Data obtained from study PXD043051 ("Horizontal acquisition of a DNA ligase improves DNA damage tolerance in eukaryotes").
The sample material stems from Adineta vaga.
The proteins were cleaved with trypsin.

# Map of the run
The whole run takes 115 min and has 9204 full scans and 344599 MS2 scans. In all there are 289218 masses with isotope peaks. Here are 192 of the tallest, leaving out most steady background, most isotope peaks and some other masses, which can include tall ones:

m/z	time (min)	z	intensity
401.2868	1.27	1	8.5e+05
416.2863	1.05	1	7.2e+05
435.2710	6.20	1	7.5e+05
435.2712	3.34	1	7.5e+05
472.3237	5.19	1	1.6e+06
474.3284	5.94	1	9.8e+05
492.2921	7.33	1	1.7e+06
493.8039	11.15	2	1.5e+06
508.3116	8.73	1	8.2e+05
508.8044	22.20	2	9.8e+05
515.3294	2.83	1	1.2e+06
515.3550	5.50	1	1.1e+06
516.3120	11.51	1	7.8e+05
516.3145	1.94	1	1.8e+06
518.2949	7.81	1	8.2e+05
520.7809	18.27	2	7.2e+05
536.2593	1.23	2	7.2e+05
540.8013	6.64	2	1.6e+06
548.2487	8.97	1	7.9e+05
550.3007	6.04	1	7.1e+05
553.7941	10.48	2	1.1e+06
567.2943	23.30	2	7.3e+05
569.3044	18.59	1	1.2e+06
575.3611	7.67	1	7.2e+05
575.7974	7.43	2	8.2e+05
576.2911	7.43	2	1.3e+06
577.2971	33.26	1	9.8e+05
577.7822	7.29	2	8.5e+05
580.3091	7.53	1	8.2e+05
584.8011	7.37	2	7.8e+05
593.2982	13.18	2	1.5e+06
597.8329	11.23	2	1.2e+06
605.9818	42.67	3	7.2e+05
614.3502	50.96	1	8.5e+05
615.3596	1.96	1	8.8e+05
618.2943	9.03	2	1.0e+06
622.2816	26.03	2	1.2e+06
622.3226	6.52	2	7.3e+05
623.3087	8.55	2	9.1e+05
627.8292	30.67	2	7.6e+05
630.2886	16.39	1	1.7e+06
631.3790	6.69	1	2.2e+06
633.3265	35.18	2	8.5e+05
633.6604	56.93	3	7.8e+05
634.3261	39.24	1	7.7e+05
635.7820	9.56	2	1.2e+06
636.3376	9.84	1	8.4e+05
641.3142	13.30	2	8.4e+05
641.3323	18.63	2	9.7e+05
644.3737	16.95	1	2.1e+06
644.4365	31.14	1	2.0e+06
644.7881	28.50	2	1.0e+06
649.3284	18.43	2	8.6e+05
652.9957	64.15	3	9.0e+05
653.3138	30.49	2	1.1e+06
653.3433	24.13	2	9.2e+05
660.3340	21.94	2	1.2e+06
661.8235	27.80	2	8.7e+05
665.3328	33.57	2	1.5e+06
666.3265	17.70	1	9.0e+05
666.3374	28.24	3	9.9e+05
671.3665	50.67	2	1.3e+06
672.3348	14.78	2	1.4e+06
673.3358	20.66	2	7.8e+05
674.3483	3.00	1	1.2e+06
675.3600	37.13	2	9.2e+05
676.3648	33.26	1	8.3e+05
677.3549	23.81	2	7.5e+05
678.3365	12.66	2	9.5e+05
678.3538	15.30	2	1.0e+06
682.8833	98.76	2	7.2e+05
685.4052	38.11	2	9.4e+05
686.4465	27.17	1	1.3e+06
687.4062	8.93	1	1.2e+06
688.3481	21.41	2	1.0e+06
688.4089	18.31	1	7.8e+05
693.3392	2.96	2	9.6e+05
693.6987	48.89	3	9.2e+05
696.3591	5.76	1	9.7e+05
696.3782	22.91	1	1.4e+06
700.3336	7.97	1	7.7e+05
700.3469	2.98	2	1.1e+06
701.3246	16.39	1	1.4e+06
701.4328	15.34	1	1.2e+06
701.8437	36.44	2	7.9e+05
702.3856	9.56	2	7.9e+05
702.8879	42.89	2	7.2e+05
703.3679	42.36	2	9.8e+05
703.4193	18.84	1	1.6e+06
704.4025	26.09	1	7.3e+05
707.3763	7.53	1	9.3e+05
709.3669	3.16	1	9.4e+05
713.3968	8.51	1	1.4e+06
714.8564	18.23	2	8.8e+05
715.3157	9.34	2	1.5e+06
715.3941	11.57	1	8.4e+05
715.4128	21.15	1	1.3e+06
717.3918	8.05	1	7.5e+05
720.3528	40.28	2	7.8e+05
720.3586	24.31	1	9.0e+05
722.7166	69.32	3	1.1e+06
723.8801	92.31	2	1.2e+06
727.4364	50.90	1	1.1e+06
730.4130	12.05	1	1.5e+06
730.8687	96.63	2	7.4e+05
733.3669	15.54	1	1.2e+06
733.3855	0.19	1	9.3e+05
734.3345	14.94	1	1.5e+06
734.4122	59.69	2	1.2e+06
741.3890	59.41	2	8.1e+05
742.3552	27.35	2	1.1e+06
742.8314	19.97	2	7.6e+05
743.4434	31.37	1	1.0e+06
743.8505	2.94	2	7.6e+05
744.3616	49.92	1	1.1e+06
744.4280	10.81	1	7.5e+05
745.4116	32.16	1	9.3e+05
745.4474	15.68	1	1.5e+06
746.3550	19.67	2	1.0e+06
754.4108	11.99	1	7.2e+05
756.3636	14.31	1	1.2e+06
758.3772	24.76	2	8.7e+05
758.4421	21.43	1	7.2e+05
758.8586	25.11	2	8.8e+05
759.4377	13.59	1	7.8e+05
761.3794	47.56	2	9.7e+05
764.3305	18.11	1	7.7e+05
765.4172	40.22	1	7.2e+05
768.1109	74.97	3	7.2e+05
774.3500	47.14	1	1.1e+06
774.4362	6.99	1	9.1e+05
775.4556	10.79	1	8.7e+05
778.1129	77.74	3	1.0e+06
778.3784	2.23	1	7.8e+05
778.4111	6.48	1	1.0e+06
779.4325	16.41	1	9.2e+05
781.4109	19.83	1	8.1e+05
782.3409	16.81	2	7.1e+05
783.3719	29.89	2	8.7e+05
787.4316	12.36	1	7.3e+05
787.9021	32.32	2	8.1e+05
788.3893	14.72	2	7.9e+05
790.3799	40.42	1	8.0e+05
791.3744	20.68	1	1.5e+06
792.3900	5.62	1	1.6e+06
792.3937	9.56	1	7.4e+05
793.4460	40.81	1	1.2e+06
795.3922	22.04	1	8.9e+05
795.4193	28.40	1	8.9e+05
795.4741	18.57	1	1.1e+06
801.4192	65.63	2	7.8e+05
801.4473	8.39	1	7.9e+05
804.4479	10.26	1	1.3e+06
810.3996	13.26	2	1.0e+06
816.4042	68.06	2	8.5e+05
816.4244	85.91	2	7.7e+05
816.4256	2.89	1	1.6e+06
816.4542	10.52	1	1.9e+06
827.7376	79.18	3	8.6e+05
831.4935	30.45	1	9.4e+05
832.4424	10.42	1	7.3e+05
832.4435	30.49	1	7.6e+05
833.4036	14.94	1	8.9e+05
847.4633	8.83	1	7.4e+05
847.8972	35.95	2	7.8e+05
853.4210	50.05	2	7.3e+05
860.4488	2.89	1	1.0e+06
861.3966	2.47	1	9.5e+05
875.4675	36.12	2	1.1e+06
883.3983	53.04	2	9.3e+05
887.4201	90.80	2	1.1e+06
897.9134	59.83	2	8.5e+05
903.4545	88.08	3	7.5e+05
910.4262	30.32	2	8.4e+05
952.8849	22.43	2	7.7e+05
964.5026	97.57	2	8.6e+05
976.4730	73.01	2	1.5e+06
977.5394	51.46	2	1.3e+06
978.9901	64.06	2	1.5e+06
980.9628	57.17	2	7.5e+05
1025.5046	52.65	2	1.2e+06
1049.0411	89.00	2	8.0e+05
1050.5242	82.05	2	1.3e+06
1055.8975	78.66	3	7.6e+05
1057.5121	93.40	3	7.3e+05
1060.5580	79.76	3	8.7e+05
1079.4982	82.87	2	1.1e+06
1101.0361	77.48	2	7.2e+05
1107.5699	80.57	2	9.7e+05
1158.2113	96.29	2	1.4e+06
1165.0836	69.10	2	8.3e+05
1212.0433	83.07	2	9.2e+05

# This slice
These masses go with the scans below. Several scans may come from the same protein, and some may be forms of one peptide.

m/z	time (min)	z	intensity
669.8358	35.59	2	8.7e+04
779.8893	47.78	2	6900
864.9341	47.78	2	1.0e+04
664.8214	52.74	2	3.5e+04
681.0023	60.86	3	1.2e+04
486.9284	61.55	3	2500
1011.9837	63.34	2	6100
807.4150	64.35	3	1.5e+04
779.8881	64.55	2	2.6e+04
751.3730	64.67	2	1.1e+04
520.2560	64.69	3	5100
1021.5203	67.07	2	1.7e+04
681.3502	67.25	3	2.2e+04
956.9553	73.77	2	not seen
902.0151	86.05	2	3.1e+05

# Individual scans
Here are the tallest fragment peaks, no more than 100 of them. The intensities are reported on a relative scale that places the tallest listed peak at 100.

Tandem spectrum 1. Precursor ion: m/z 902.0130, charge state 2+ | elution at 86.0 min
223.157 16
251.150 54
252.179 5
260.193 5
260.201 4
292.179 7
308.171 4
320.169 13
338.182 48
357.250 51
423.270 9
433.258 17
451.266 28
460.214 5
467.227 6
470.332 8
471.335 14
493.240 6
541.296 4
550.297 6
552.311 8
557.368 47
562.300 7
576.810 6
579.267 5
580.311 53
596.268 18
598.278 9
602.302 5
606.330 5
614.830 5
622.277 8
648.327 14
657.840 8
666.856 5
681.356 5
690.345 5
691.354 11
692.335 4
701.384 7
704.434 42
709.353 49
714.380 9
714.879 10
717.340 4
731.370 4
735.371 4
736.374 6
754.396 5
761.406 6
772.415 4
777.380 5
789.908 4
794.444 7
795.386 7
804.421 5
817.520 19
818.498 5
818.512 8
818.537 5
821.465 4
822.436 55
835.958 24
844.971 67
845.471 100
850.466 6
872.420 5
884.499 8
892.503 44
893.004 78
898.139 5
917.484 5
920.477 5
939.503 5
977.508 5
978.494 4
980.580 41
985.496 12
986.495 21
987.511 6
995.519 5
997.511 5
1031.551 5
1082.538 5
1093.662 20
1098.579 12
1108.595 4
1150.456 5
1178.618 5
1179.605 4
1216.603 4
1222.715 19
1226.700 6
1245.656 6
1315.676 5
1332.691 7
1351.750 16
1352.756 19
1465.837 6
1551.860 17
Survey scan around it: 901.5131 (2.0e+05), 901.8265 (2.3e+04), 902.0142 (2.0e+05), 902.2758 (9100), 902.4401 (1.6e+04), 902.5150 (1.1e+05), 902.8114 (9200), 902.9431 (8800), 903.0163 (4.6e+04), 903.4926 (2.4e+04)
Best match: IHSLEEIYLFSLPIK via the M+1 peak (good, 90%)
Source protein: a variant or close relative of Small ribosomal subunit protein uS5 (XAT740_LOCUS31026, A0A815GNE5, Adineta ricciae)
Assignments: 223.157 = a2, 251.150 = b2, 260.193 = y2, 320.169 = b3-H2O, 338.182 = b3, 357.250 = y3, 423.270 = a4, 433.258 = b4-H2O, 451.266 = b4, 467.227 = HSLE internal, 470.332 = y4, 552.311 = a5, 557.368 = y5, 562.300 = b5-H2O, 580.311 = b5, 657.840 = b11-H2O++, 666.856 = b11++, 681.356 = a6, 691.354 = b6-H2O, 704.434 = y6, 709.353 = b6, 714.380 = b12-H2O++, 714.879 = b12-H2O++ M+1, 794.444 = a7, 804.421 = b7-H2O, 817.520 = y7, 822.436 = b7, 835.958 = y14-H2O++, 844.971 = y14++, 845.471 = y14++ M+1, 892.503 = prec-H2O++, 893.004 = prec-NH3++, 980.580 = y8, 985.496 = b8, 986.495 = b8 M+1, 1093.662 = y9, 1098.579 = b9, 1222.715 = y10, 1245.656 = b10, 1332.691 = b11, 1351.750 = y11, 1352.756 = y11 M+1, 1551.860 = y13

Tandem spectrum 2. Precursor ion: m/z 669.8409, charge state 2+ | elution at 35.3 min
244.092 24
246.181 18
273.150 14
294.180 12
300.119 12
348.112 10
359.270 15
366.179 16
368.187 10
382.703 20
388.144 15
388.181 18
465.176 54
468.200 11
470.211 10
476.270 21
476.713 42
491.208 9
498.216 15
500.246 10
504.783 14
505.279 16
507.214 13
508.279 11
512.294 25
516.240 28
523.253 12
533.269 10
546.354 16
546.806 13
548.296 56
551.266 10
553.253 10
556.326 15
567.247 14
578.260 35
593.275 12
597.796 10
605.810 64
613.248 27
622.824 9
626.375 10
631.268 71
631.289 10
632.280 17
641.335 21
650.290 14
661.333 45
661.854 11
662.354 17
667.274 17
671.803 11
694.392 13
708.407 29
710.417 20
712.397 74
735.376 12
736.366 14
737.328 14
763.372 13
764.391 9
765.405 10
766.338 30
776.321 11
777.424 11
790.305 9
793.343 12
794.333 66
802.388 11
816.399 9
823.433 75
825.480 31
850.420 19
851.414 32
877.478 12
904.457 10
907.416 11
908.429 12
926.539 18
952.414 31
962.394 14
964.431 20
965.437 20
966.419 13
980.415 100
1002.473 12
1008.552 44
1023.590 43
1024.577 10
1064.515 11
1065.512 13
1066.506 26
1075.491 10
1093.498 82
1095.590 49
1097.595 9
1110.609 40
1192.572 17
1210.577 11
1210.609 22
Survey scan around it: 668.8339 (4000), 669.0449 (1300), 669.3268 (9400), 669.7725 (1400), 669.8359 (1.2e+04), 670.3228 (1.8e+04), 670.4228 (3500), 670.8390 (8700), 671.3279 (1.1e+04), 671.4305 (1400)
Best match: GADSGKDYWLVK (firm, 99%)
Source protein: Cathepsin L (IZO911_LOCUS6457, A0A813WN91, Adineta steineri)
Assignments: 244.092 = b3, 246.181 = y2, 359.270 = y3, 388.144 = b5, 388.181 = DSGK internal, 465.176 = DYW internal, 476.270 = y7++, 504.783 = y8++, 505.279 = y8++ M+1, 516.240 = b6, 548.296 = y9++, 578.260 = DYWL internal, 593.275 = KDYW internal, 605.810 = y10++, 613.248 = b7-H2O, 631.268 = b7, 641.335 = y11++, 661.333 = prec-NH3++, 708.407 = y5, 766.338 = a8, 776.321 = b8-H2O, 794.333 = b8, 823.433 = y6, 952.414 = a9, 962.394 = b9-H2O, 980.415 = b9, 1008.552 = y8, 1075.491 = b10-H2O, 1093.498 = b10, 1095.590 = y9, 1192.572 = b11, 1210.609 = y10

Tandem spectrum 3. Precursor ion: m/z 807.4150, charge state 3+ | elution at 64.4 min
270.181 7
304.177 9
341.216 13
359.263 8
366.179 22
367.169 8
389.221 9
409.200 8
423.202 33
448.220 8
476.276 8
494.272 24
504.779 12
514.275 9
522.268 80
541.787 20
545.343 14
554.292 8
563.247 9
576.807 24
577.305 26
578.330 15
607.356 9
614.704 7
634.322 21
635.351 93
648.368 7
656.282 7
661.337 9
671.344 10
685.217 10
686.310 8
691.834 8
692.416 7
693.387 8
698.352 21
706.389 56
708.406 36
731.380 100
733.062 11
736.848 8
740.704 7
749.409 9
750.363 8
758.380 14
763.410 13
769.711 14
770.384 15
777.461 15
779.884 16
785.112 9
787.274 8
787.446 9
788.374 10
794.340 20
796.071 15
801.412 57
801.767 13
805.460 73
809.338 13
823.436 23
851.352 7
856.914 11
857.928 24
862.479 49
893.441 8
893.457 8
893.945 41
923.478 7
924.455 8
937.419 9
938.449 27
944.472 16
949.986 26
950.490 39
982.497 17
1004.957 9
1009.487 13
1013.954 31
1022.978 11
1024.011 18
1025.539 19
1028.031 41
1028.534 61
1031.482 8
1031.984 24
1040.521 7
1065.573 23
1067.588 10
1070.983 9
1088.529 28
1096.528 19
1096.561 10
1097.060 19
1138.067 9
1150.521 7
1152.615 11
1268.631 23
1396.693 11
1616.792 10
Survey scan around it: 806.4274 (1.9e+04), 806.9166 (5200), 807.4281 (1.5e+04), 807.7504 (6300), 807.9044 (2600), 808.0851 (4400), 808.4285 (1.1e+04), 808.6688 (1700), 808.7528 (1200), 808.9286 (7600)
Relative to scan 2, the neutral mass is about 1081.56 Da heavier. The peaks in common include that scan's y3, y5 and y6.
Best match: LDHGVLAVGYGADSGK[+57.0215]DYWLVK (fair, 75%)
Source protein: Cathepsin L (IZO911_LOCUS6457, A0A813WN91, Adineta steineri), if the peptide is right
Assignments: 270.181 = GVL internal, 341.216 = GVLA internal, 359.263 = y3, 366.179 = b3, 423.202 = b4, 494.272 = a5, 504.779 = y7++, 522.268 = b5, 541.787 = b11++, 545.343 = y4, 576.807 = y9++, 577.305 = b12++, 607.356 = a6, 634.322 = y10++, 635.351 = b6, 661.337 = y11-NH3++, 698.352 = y12++, 706.389 = b7, 708.406 = y5, 731.380 = y20+++, 777.461 = a8, 779.884 = y13++, 787.446 = b8-H2O, 801.412 = prec-H2O+++, 805.460 = b8, 823.436 = y6, 856.914 = b17++, 857.928 = y15++, 862.479 = b9, 893.441 = y16++, 938.449 = b18++, 949.986 = y17++, 950.490 = y17++ M+1, 1022.978 = b19-NH3++, 1025.539 = b10, 1028.031 = y19++, 1028.534 = y19++ M+1, 1031.482 = b19++, 1065.573 = y8, 1096.561 = y20++, 1097.060 = y20++ M+1, 1152.615 = y9, 1268.631 = b13

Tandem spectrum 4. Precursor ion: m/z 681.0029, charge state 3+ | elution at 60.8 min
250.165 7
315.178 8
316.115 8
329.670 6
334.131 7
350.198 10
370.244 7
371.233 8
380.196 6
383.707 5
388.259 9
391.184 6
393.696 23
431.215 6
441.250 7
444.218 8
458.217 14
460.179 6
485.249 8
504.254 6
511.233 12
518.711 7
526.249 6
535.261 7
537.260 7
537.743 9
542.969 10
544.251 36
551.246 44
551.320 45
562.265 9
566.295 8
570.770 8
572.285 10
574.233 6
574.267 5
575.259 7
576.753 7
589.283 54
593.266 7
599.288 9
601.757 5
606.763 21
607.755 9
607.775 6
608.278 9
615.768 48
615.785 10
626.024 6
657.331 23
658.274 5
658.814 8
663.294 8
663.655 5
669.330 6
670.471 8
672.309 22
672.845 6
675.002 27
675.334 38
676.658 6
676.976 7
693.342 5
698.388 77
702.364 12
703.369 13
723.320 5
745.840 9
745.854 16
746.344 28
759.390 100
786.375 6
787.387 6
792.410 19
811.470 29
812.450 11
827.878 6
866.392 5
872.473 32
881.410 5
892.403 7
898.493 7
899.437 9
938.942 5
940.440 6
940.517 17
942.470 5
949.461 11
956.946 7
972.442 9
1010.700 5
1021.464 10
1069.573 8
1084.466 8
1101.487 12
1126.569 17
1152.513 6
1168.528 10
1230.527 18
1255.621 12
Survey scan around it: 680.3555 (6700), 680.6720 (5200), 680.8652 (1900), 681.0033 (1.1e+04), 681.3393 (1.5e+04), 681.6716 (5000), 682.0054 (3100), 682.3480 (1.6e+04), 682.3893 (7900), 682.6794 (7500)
Best match: KDYHLEEGEELFYQLK (firm, 99%)
Source protein: 3-hydroxyanthranilate 3,4-dioxygenase (XAT740_LOCUS39758, A0A815TJB3, Adineta ricciae)
Assignments: 316.115 = EEG internal, 370.244 = y3-H2O, 371.233 = y3-NH3, 380.196 = HLE internal, 388.259 = y3, 393.696 = b6++, 458.217 = b7++, 526.249 = b4-H2O, 544.251 = b4, 551.246 = b9++, 551.320 = y4, 606.763 = b10-H2O++, 615.768 = b10++, 657.331 = b5, 663.294 = b11-H2O++, 672.309 = b11++, 675.002 = prec-H2O+++, 675.334 = prec-NH3+++, 698.388 = y5, 745.840 = b12++, 786.375 = b6, 811.470 = y6, 899.437 = y14++, 938.942 = b15-H2O++, 940.517 = y7, 956.946 = y15++, 972.442 = b8, 1084.466 = b9-NH3, 1101.487 = b9, 1126.569 = y9, 1230.527 = b10, 1255.621 = y10

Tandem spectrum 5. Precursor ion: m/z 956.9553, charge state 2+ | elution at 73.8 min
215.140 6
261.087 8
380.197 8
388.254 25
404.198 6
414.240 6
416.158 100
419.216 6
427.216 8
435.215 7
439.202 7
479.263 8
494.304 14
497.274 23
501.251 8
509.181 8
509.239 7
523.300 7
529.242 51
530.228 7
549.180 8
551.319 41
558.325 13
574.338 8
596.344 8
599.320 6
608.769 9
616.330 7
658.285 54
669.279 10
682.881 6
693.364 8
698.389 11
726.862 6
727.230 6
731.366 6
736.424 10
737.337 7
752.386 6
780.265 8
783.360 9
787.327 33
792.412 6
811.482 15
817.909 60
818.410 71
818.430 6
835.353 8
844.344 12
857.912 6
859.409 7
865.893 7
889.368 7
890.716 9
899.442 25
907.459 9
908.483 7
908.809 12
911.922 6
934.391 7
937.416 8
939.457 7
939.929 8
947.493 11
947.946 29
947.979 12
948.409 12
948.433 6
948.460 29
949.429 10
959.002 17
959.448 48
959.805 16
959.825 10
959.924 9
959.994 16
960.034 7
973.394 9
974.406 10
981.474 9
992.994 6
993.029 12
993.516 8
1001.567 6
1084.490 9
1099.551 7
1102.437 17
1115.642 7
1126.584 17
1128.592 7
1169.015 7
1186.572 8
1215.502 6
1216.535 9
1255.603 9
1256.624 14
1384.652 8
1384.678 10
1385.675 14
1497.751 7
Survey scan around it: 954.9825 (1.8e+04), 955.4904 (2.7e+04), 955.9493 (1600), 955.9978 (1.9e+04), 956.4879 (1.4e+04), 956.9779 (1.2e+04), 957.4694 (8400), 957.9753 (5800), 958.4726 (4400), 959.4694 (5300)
Compared with scan 4, the neutral mass is about 128.09 Da lighter. Shared peaks include scan 4's y3, y4, y5, y6, y9 and y14++. Moved by the same mass: scan 4's b4 to 416.158 (b3 here), b5 to 529.242 (b4 here), b6 to 658.285 (b5 here), b8 to 844.344 (b7 here), b9 to 973.394 (b8 here).
Best match: DYHLEEGEELFYQLK (firm, 99%)
Source protein: 3-hydroxyanthranilate 3,4-dioxygenase (XAT740_LOCUS39758, A0A815TJB3, Adineta ricciae)
Assignments: 261.087 = b2-H2O, 388.254 = y3, 416.158 = b3, 439.202 = FYQ internal, 501.251 = a4, 509.239 = HLEE internal, 529.242 = b4, 551.319 = y4, 658.285 = b5, 698.389 = y5, 787.327 = b6, 811.482 = y6, 817.909 = y13++, 818.410 = y13++ M+1, 844.344 = b7, 899.442 = y14++, 947.946 = prec-H2O++, 948.433 = prec-NH3++, 973.394 = b8, 974.406 = b8 M+1, 1102.437 = b9, 1126.584 = y9, 1384.652 = y11, 1497.751 = y12

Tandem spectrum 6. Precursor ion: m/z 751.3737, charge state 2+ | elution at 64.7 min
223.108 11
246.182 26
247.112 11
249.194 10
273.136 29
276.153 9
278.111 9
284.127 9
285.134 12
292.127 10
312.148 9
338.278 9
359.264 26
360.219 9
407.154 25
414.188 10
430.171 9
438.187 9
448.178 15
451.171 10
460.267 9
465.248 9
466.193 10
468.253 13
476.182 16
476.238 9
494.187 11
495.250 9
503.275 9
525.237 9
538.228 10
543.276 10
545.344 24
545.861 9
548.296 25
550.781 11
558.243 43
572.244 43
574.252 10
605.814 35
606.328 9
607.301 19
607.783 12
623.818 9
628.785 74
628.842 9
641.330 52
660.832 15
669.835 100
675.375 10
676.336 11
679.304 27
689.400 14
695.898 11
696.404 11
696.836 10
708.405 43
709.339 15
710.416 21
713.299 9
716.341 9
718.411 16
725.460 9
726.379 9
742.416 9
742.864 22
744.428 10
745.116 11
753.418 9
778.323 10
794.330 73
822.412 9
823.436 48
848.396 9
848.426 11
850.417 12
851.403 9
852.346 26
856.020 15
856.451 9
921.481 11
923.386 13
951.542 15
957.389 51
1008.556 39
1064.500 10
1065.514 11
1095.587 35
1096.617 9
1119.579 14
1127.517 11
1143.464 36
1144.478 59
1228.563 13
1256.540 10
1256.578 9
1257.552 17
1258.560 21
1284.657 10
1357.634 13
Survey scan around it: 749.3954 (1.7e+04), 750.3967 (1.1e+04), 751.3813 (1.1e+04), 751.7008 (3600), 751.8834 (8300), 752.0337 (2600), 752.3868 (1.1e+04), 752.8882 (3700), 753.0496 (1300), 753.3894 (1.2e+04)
Compared with scan 2, the neutral mass is about 163.07 Da heavier. The peaks in common include that scan's y3, y5, y6, y8, y9, y9++, y10++ and y11++. Moved by the same mass: that scan's b3 to 407.154 (b4 here), b6 to 679.304 (b7 here), b7 to 794.330 (b8 here), b8 to 957.389 (b9 here), b9 to 1143.464 (b10 here).
Best match: YGADSGKDYWLVK (firm, 99%)
Source protein: Cathepsin L (IZO911_LOCUS6457, A0A813WN91, Adineta steineri)
Assignments: 246.182 = y2, 292.127 = b3, 359.264 = y3, 407.154 = b4, 466.193 = a5, 476.182 = b5-H2O, 494.187 = b5, 545.344 = y4, 548.296 = y9++, 572.244 = b10++, 605.814 = y10++, 628.785 = b11++, 641.330 = y11++, 660.832 = y12-H2O++, 669.835 = y12++, 679.304 = b7, 708.405 = y5, 742.864 = prec-NH3++, 794.330 = b8, 823.436 = y6, 951.542 = y7, 957.389 = b9, 1008.556 = y8, 1095.587 = y9, 1143.464 = b10, 1228.563 = a11, 1256.540 = b11

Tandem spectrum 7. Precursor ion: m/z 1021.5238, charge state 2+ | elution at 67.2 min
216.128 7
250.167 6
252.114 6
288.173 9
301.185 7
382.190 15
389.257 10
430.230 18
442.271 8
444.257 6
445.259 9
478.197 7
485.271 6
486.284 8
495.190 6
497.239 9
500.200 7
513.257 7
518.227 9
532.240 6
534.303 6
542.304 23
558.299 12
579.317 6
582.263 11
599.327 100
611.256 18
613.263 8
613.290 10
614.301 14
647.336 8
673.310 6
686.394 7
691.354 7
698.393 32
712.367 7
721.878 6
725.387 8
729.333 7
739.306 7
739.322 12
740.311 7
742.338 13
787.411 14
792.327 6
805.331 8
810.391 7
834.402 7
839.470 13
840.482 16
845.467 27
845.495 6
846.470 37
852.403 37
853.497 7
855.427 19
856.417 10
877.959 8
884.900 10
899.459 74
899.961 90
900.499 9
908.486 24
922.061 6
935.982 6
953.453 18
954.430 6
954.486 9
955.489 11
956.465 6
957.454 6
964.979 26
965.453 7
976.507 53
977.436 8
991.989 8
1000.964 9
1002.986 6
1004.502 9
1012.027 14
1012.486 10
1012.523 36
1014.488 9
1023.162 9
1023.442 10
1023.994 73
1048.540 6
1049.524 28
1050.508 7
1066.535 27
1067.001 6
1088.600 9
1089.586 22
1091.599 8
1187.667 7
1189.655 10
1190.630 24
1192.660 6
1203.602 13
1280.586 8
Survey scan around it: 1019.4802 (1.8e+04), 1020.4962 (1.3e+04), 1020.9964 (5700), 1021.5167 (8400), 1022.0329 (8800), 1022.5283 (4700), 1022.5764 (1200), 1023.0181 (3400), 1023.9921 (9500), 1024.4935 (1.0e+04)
Best match: LMHNDQLTIMFVGGPNVR (firm, 99%)
Source protein: 3-hydroxyanthranilate 3,4-dioxygenase (XAT740_LOCUS39758, A0A815TJB3, Adineta ricciae)
Assignments: 382.190 = b3, 542.304 = y5, 599.327 = y6, 611.256 = b5, 698.393 = y7, 739.322 = b6, 834.402 = b7-H2O, 845.467 = y8, 852.403 = b7, 899.459 = y16++, 899.961 = y16++ M+1, 953.453 = b8, 956.465 = y17-NH3++, 964.979 = y17++, 976.507 = y9, 1012.523 = prec-H2O++, 1066.535 = b9, 1089.586 = y10, 1190.630 = y11

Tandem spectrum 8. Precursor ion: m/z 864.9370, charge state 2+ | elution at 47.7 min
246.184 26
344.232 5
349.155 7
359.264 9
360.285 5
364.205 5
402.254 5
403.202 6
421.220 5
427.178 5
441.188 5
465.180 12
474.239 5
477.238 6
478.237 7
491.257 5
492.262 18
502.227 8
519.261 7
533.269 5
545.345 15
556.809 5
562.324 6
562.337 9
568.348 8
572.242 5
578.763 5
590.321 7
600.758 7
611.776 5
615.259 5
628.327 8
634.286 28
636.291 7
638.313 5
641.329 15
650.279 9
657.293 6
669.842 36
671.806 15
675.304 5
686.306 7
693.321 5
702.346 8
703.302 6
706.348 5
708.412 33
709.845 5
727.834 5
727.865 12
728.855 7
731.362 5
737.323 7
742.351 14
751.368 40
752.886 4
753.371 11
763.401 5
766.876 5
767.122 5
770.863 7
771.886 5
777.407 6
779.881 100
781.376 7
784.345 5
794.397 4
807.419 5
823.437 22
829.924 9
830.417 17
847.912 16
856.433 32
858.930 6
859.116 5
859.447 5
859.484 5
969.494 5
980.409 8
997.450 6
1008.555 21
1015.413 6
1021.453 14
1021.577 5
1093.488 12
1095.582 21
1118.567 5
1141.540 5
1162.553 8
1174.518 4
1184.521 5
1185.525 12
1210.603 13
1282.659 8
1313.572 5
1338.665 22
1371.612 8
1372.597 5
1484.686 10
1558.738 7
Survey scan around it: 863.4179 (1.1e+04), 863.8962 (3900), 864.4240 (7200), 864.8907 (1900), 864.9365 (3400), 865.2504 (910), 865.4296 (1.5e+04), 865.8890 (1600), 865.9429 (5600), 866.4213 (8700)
Compared with scan 6, the neutral mass is about 227.13 Da heavier. Recurring here: that scan's y3, y4, y5, y6, y8, y9, y11++ and y12++. Moved by the same mass, divided by the ion's charge: that scan's b3 to 519.261 (b6 here), b4 to 634.286 (b7 here), b8 to 1021.453 (b11 here), b9 to 1184.521 (b12 here), b11++ to 742.351 (b14++ here).
Best match: AVGYGADSGKDYWLVK (firm, 99%)
Source protein: Cathepsin L (IZO911_LOCUS6457, A0A813WN91, Adineta steineri)
Assignments: 246.184 = y2, 359.264 = y3, 465.180 = DYW internal, 502.227 = b11-H2O++, 519.261 = b6, 545.345 = y4, 634.286 = b7, 641.329 = y11++, 669.842 = y12++, 703.302 = b8-H2O, 708.412 = y5, 742.351 = b14++, 751.368 = y13++, 770.863 = y14-H2O++, 779.881 = y14++, 823.437 = y6, 856.433 = prec-NH3++, 1008.555 = y8, 1021.453 = b11, 1095.582 = y9, 1184.521 = b12, 1210.603 = y10, 1338.665 = y12, 1484.686 = y13-NH3, 1558.738 = y14

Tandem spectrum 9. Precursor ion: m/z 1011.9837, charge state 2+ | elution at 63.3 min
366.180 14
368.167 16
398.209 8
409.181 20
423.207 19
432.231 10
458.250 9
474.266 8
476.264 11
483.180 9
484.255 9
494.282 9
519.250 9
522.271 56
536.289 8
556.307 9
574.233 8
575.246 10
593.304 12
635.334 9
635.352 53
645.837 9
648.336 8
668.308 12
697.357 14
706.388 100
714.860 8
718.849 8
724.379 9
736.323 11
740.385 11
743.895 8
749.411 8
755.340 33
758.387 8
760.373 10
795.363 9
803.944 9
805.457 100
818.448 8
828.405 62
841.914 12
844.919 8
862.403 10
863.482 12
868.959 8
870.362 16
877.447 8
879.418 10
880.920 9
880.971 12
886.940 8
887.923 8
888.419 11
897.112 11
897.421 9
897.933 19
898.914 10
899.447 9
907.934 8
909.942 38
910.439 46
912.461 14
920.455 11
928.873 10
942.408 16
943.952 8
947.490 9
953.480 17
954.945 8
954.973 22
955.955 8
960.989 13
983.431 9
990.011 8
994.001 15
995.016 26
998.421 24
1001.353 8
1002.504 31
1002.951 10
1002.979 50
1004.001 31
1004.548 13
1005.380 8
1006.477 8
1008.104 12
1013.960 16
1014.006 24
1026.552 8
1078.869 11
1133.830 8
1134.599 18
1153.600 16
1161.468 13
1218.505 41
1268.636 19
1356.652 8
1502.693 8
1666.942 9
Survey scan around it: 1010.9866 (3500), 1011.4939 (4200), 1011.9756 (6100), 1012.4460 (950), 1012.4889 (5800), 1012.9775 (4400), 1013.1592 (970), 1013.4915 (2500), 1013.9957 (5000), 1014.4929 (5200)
Best match: LDHGVLAVGYGADSGKDYW (firm, 99%)
Source protein: Cathepsin L (IZO911_LOCUS6457, A0A813WN91, Adineta steineri)
Assignments: 366.180 = b3, 368.167 = y2, 409.181 = DHGV internal, 423.207 = b4, 483.180 = y3, 522.271 = b5, 635.352 = b6, 668.308 = y5, 706.388 = b7, 755.340 = y6, 805.457 = b8, 828.405 = b17++, 870.362 = y7, 897.933 = y17++, 909.942 = b18++, 910.439 = b18++ M+1, 998.421 = y9, 1002.979 = prec-H2O++, 1153.600 = b12, 1161.468 = y10, 1218.505 = y11, 1268.636 = b13

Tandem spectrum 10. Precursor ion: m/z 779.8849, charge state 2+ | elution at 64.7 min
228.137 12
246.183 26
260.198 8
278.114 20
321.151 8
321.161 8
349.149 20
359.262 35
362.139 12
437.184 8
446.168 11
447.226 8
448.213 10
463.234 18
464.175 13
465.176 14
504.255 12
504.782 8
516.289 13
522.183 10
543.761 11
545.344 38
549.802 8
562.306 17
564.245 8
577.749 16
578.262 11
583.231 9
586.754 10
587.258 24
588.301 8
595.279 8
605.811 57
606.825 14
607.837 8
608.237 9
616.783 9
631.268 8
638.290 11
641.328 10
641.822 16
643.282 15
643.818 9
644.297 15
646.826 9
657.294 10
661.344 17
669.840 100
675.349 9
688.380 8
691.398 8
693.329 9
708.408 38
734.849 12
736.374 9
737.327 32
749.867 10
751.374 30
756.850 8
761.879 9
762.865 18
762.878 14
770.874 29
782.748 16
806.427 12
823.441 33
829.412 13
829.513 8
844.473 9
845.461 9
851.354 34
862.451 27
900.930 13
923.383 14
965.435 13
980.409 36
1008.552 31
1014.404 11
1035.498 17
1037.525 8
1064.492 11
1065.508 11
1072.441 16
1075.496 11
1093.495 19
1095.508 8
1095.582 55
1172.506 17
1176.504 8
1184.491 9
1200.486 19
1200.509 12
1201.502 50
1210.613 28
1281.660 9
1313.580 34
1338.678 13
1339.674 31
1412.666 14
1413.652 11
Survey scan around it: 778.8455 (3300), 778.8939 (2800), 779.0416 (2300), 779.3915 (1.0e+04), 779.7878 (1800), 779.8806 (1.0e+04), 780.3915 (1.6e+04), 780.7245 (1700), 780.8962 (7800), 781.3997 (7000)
Compared with scan 6, the neutral mass is about 57.02 Da heavier. The peaks in common include scan 6's y4, y5, y6, y8, y9, y10++, y11++ and y12++. Shifted by that mass: scan 6's b3 to 349.149 (b4 here), b4 to 464.175 (b5 here), b8 to 851.354 (b9 here), b9 to 1014.404 (b10 here), b10 to 1200.486 (b11 here).
Best match: GYGADSGKDYWLVK (firm, 99%)
Source protein: Cathepsin L (IZO911_LOCUS6457, A0A813WN91, Adineta steineri)
Assignments: 246.183 = y2, 278.114 = b3, 349.149 = b4, 359.262 = y3, 446.168 = b5-H2O, 463.234 = YWL internal, 464.175 = b5, 465.176 = DYW internal, 504.782 = y8++, 545.344 = y4, 562.306 = YWLV internal, 578.262 = DYWL internal, 605.811 = y10++, 608.237 = b7, 641.328 = y11++, 657.294 = b12++, 669.840 = y12++, 708.408 = y5, 751.374 = y13++, 770.874 = prec-H2O++, 823.441 = y6, 851.354 = b9, 1008.552 = y8, 1014.404 = b10, 1095.582 = y9, 1172.506 = a11, 1200.486 = b11, 1210.613 = y10, 1281.660 = y11, 1313.580 = b12, 1338.678 = y12, 1412.666 = b13

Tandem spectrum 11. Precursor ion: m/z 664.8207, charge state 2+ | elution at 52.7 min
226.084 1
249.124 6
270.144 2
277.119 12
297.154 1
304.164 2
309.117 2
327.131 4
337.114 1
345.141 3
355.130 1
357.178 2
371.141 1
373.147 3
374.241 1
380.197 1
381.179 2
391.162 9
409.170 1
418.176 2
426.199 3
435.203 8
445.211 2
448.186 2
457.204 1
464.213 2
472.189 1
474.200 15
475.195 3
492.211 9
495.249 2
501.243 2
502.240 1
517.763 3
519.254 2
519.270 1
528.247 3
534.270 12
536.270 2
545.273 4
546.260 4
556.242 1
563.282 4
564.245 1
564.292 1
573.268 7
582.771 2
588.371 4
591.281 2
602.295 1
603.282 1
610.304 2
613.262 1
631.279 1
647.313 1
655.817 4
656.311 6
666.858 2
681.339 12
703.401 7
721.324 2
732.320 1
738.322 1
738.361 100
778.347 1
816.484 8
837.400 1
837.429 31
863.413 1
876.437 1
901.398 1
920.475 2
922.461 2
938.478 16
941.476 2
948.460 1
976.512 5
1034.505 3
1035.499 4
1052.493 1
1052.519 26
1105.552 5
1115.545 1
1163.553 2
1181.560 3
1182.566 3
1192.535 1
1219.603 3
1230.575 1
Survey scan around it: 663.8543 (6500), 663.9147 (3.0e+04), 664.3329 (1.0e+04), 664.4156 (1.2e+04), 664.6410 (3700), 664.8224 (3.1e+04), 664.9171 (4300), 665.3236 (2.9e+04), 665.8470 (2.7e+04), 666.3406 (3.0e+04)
Best match: FENTVGFVMER (firm, 99%)
Source protein: 3-hydroxyanthranilate 3,4-dioxygenase (XAT740_LOCUS39758, A0A815TJB3, Adineta ricciae)
Assignments: 249.124 = a2, 277.119 = b2, 304.164 = y2, 327.131 = ENT-H2O internal, 345.141 = ENT internal, 373.147 = b3-H2O, 391.162 = b3, 418.176 = y3-NH3, 435.203 = y3, 464.213 = a4, 474.200 = b4-H2O, 492.211 = b4, 517.763 = y9-H2O++, 534.270 = y4, 563.282 = a5, 573.268 = b5-H2O, 582.771 = y10-NH3++, 591.281 = b5, 631.279 = b6-NH3, 655.817 = prec-H2O++, 656.311 = prec-NH3++, 681.339 = y5, 738.361 = y6, 778.347 = b7-NH3, 837.429 = y7, 920.475 = y8-H2O, 938.478 = y8, 1034.505 = y9-H2O, 1035.499 = y9-NH3, 1052.519 = y9, 1163.553 = y10-H2O, 1181.560 = y10, 1182.566 = y10 M+1

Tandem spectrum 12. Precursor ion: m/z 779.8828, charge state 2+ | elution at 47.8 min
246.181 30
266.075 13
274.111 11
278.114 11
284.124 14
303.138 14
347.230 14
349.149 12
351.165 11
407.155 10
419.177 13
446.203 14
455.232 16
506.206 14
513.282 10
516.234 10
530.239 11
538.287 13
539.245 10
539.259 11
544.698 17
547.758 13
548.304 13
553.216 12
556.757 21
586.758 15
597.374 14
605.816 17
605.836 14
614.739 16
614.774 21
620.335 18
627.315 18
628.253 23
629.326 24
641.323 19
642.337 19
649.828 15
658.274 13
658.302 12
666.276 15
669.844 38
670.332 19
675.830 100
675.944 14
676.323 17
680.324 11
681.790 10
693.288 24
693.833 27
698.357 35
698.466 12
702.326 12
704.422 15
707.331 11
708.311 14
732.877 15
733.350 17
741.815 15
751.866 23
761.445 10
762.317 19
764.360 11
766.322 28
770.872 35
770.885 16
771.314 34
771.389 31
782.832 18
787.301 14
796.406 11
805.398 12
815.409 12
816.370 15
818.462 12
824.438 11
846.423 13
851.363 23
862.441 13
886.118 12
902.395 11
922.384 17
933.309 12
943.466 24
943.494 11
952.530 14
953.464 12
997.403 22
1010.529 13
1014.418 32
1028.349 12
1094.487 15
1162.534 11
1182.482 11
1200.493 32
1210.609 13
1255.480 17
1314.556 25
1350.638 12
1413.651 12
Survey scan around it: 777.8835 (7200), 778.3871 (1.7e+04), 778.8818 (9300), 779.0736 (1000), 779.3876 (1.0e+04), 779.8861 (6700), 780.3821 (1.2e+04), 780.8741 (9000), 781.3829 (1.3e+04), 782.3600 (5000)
Same precursor as scan 10, but 17 min earlier. Recurring here: that scan's b9, b10, b11, y2, y10, y10++, y11++ and y12++.
Best match: GYGADSGKDYWLVK (firm, 99%)
Source protein: Cathepsin L (IZO911_LOCUS6457, A0A813WN91, Adineta steineri)
Assignments: 246.181 = y2, 278.114 = b3, 349.149 = b4, 548.304 = y9++, 605.816 = y10++, 641.323 = y11++, 669.844 = y12++, 770.872 = prec-H2O++, 851.363 = b9, 997.403 = b10-NH3, 1014.418 = b10, 1182.482 = b11-H2O, 1200.493 = b11, 1210.609 = y10

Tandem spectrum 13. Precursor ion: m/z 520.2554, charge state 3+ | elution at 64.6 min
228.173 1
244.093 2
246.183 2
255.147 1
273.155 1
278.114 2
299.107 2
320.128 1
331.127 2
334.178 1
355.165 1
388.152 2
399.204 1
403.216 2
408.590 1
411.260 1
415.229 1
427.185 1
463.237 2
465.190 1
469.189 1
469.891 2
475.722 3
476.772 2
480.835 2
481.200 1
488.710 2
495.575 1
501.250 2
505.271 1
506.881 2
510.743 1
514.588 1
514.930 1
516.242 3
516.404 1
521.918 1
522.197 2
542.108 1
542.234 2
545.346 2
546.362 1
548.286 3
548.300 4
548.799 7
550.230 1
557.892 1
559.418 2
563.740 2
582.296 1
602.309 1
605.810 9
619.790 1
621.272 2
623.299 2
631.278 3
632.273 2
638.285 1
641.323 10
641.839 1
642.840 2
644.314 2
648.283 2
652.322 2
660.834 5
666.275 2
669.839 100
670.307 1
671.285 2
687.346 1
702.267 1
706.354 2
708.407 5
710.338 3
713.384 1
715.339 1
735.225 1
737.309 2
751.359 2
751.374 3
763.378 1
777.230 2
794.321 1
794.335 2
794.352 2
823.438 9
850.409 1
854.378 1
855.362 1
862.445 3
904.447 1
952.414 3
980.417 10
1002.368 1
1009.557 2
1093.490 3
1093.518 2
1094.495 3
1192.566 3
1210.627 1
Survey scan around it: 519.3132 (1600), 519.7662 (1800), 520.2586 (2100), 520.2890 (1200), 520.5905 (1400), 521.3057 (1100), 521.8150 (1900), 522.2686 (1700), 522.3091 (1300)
The same neutral mass as scan 12, in a different charge state, but 17 min later. The peaks in common include that scan's b3, y2, y9++, y10, y10++, y11++ and y12++.
Best match: GYGADSGKDYWLVK (firm, 99%)
Source protein: Cathepsin L (IZO911_LOCUS6457, A0A813WN91, Adineta steineri)
Assignments: 228.173 = y2-H2O, 244.093 = GAD internal, 246.183 = y2, 255.147 = SGK-H2O internal, 273.155 = SGK internal, 278.114 = b3, 331.127 = GADS internal, 403.216 = y6-H2O++, 463.237 = YWL internal, 501.250 = y13+++, 514.588 = prec-NH3+++, 545.346 = y4, 548.300 = y9++, 605.810 = y10++, 641.323 = y11++, 648.283 = b12-H2O++, 660.834 = y12-H2O++, 669.839 = y12++, 708.407 = y5, 751.374 = y13++, 823.438 = y6, 1210.627 = y10

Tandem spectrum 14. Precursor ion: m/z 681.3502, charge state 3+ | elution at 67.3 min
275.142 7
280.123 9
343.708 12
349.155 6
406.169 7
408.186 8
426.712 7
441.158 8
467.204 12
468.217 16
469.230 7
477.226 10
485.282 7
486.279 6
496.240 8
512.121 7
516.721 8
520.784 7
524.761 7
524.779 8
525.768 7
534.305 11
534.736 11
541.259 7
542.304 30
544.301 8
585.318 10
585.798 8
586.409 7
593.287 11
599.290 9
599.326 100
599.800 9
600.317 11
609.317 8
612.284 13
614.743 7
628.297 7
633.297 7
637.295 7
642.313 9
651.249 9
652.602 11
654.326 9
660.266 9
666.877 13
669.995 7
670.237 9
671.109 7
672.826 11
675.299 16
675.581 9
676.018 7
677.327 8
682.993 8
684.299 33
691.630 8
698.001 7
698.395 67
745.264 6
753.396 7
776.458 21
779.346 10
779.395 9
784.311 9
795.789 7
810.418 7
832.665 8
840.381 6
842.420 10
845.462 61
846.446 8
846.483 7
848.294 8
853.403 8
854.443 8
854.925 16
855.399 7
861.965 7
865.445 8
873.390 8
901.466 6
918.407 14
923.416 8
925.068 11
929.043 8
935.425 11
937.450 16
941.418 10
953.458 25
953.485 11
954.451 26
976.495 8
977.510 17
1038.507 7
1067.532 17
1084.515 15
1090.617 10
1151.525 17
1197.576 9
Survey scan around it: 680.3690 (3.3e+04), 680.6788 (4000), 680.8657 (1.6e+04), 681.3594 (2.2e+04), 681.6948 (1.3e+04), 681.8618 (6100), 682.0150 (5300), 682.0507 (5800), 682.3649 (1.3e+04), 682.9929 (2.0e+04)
Same neutral mass as scan 7, at another charge and at about the same time. Recurring here: that scan's b8, y5, y6, y7, y8 and y9.
Best match: LMHNDQLTIMFVGGPNVR (firm, 99%)
Source protein: 3-hydroxyanthranilate 3,4-dioxygenase (XAT740_LOCUS39758, A0A815TJB3, Adineta ricciae)
Assignments: 468.217 = b8-H2O++, 477.226 = b8++, 485.282 = y4, 496.240 = b4, 524.761 = b9-H2O++, 542.304 = y5, 599.290 = b10++, 599.326 = y6, 672.826 = b11++, 698.395 = y7, 845.462 = y8, 953.458 = b8, 976.495 = y9, 1197.576 = b10

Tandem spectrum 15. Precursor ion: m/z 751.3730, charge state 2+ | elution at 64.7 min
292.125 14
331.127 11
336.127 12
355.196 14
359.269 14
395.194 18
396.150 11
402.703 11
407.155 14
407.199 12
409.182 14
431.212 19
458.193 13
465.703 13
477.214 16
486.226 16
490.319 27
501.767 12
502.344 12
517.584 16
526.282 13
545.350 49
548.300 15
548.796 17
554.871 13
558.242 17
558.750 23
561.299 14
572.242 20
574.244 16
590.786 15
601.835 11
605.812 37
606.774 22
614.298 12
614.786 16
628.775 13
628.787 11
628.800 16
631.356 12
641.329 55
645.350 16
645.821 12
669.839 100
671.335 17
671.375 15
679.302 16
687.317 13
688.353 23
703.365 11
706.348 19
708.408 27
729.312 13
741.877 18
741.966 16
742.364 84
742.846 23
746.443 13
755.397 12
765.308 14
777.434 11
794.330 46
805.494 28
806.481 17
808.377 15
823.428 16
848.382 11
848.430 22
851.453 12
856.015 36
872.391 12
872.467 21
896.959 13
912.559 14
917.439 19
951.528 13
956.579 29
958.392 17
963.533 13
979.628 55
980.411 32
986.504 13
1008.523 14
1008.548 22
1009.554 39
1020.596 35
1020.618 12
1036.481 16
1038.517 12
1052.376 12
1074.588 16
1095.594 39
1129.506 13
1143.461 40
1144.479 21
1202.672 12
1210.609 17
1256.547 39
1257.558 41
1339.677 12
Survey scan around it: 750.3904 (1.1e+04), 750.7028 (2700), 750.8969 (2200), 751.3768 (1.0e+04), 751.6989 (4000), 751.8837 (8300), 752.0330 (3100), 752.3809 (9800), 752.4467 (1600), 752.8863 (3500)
The same precursor as scan 6 and at about the same time. The peaks in common include that scan's y6, y7, y8, y9, y9++, y10++, y11++ and y12++.
Best match: YGADSGKDYWLVK (firm, 99%)
Source protein: Cathepsin L (IZO911_LOCUS6457, A0A813WN91, Adineta steineri)
Assignments: 292.125 = b3, 331.127 = GADS internal, 359.269 = y3, 407.155 = b4, 545.350 = y4, 548.300 = y9++, 572.242 = b10++, 605.812 = y10++, 628.787 = b11++, 641.329 = y11++, 669.839 = y12++, 679.302 = b7, 708.408 = y5, 742.364 = prec-H2O++, 742.846 = prec-NH3++, 794.330 = b8, 823.428 = y6, 951.528 = y7, 1008.548 = y8, 1095.594 = y9, 1143.461 = b10, 1210.609 = y10, 1256.547 = b11, 1257.558 = b11 M+1

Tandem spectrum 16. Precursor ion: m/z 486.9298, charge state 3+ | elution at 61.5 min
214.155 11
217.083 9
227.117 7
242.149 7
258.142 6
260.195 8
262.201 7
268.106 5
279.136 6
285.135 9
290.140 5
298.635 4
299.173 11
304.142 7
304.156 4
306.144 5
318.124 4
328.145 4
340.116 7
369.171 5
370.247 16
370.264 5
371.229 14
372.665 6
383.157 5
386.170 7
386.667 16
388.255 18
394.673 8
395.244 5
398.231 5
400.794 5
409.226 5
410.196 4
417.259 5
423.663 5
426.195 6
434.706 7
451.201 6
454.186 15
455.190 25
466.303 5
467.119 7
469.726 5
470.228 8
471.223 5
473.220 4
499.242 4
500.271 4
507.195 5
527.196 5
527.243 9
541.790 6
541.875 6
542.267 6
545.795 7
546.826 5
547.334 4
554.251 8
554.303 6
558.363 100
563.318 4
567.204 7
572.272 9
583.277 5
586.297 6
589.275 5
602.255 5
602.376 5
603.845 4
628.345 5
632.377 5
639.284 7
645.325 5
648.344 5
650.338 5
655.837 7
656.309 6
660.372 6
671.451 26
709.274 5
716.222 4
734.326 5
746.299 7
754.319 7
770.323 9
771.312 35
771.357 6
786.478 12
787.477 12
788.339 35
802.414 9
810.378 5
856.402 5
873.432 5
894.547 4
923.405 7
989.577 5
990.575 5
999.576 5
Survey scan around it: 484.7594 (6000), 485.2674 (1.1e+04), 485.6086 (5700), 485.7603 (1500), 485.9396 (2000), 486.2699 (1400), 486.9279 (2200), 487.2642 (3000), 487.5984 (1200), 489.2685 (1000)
Best match: WFHTTDLGIQLK (firm, 99%)
Source protein: 3-hydroxyanthranilate 3,4-dioxygenase (XAT740_LOCUS39758, A0A815TJB3, Adineta ricciae)
Assignments: 260.195 = y2, 299.173 = GIQ internal, 370.247 = y3-H2O, 371.229 = y3-NH3, 388.255 = y3, 394.673 = b6++, 455.190 = HTTD internal, 471.223 = b3, 554.251 = b4-H2O, 554.303 = y10-H2O++, 558.363 = y5, 563.318 = y10++, 572.272 = b4, 628.345 = y11-NH3++, 671.451 = y6, 770.323 = b6-H2O, 786.478 = y7, 788.339 = b6

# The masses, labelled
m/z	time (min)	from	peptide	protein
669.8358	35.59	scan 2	GADSGKDYWLVK	Cathepsin L (A0A813WN91)
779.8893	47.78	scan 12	GYGADSGKDYWLVK	Cathepsin L (A0A813WN91)
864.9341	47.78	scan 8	AVGYGADSGKDYWLVK	Cathepsin L (A0A813WN91)
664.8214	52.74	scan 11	FENTVGFVMER	3-hydroxyanthranilate 3,4-dioxygenase (A0A815TJB3)
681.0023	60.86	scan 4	KDYHLEEGEELFYQLK	3-hydroxyanthranilate 3,4-dioxygenase (A0A815TJB3)
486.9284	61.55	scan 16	WFHTTDLGIQLK	3-hydroxyanthranilate 3,4-dioxygenase (A0A815TJB3)
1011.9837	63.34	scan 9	LDHGVLAVGYGADSGKDYW	Cathepsin L (A0A813WN91)
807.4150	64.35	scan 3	LDHGVLAVGYGADSGK[+57.0215]DYWLVK (uncertain)	Cathepsin L (A0A813WN91), if the peptide is right
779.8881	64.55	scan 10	GYGADSGKDYWLVK	Cathepsin L (A0A813WN91)
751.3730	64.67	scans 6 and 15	YGADSGKDYWLVK	Cathepsin L (A0A813WN91)
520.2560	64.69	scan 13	GYGADSGKDYWLVK	Cathepsin L (A0A813WN91)
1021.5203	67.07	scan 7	LMHNDQLTIMFVGGPNVR	3-hydroxyanthranilate 3,4-dioxygenase (A0A815TJB3)
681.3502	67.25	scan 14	LMHNDQLTIMFVGGPNVR	3-hydroxyanthranilate 3,4-dioxygenase (A0A815TJB3)
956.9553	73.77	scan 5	DYHLEEGEELFYQLK	3-hydroxyanthranilate 3,4-dioxygenase (A0A815TJB3)
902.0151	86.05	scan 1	IHSLEEIYLFSLPIK via the M+1 peak	a variant or close relative of Small ribosomal subunit protein uS5 (A0A815GNE5)

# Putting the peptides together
- Scans 2, 6, 8, 9, 10, 12, 13 and 15: 5 peptides of Cathepsin L (IZO911_LOCUS6457, A0A813WN91, Adineta steineri). These scans cover residues 308-329 of its 363 residues. Scan 3 may belong here too.
- Scans 4, 5, 7, 11, 14 and 16: 5 peptides of 3-hydroxyanthranilate 3,4-dioxygenase (XAT740_LOCUS39758, A0A815TJB3, Adineta ricciae). These scans cover residues 30-63, 100-110 and 135-146 of its 298 residues.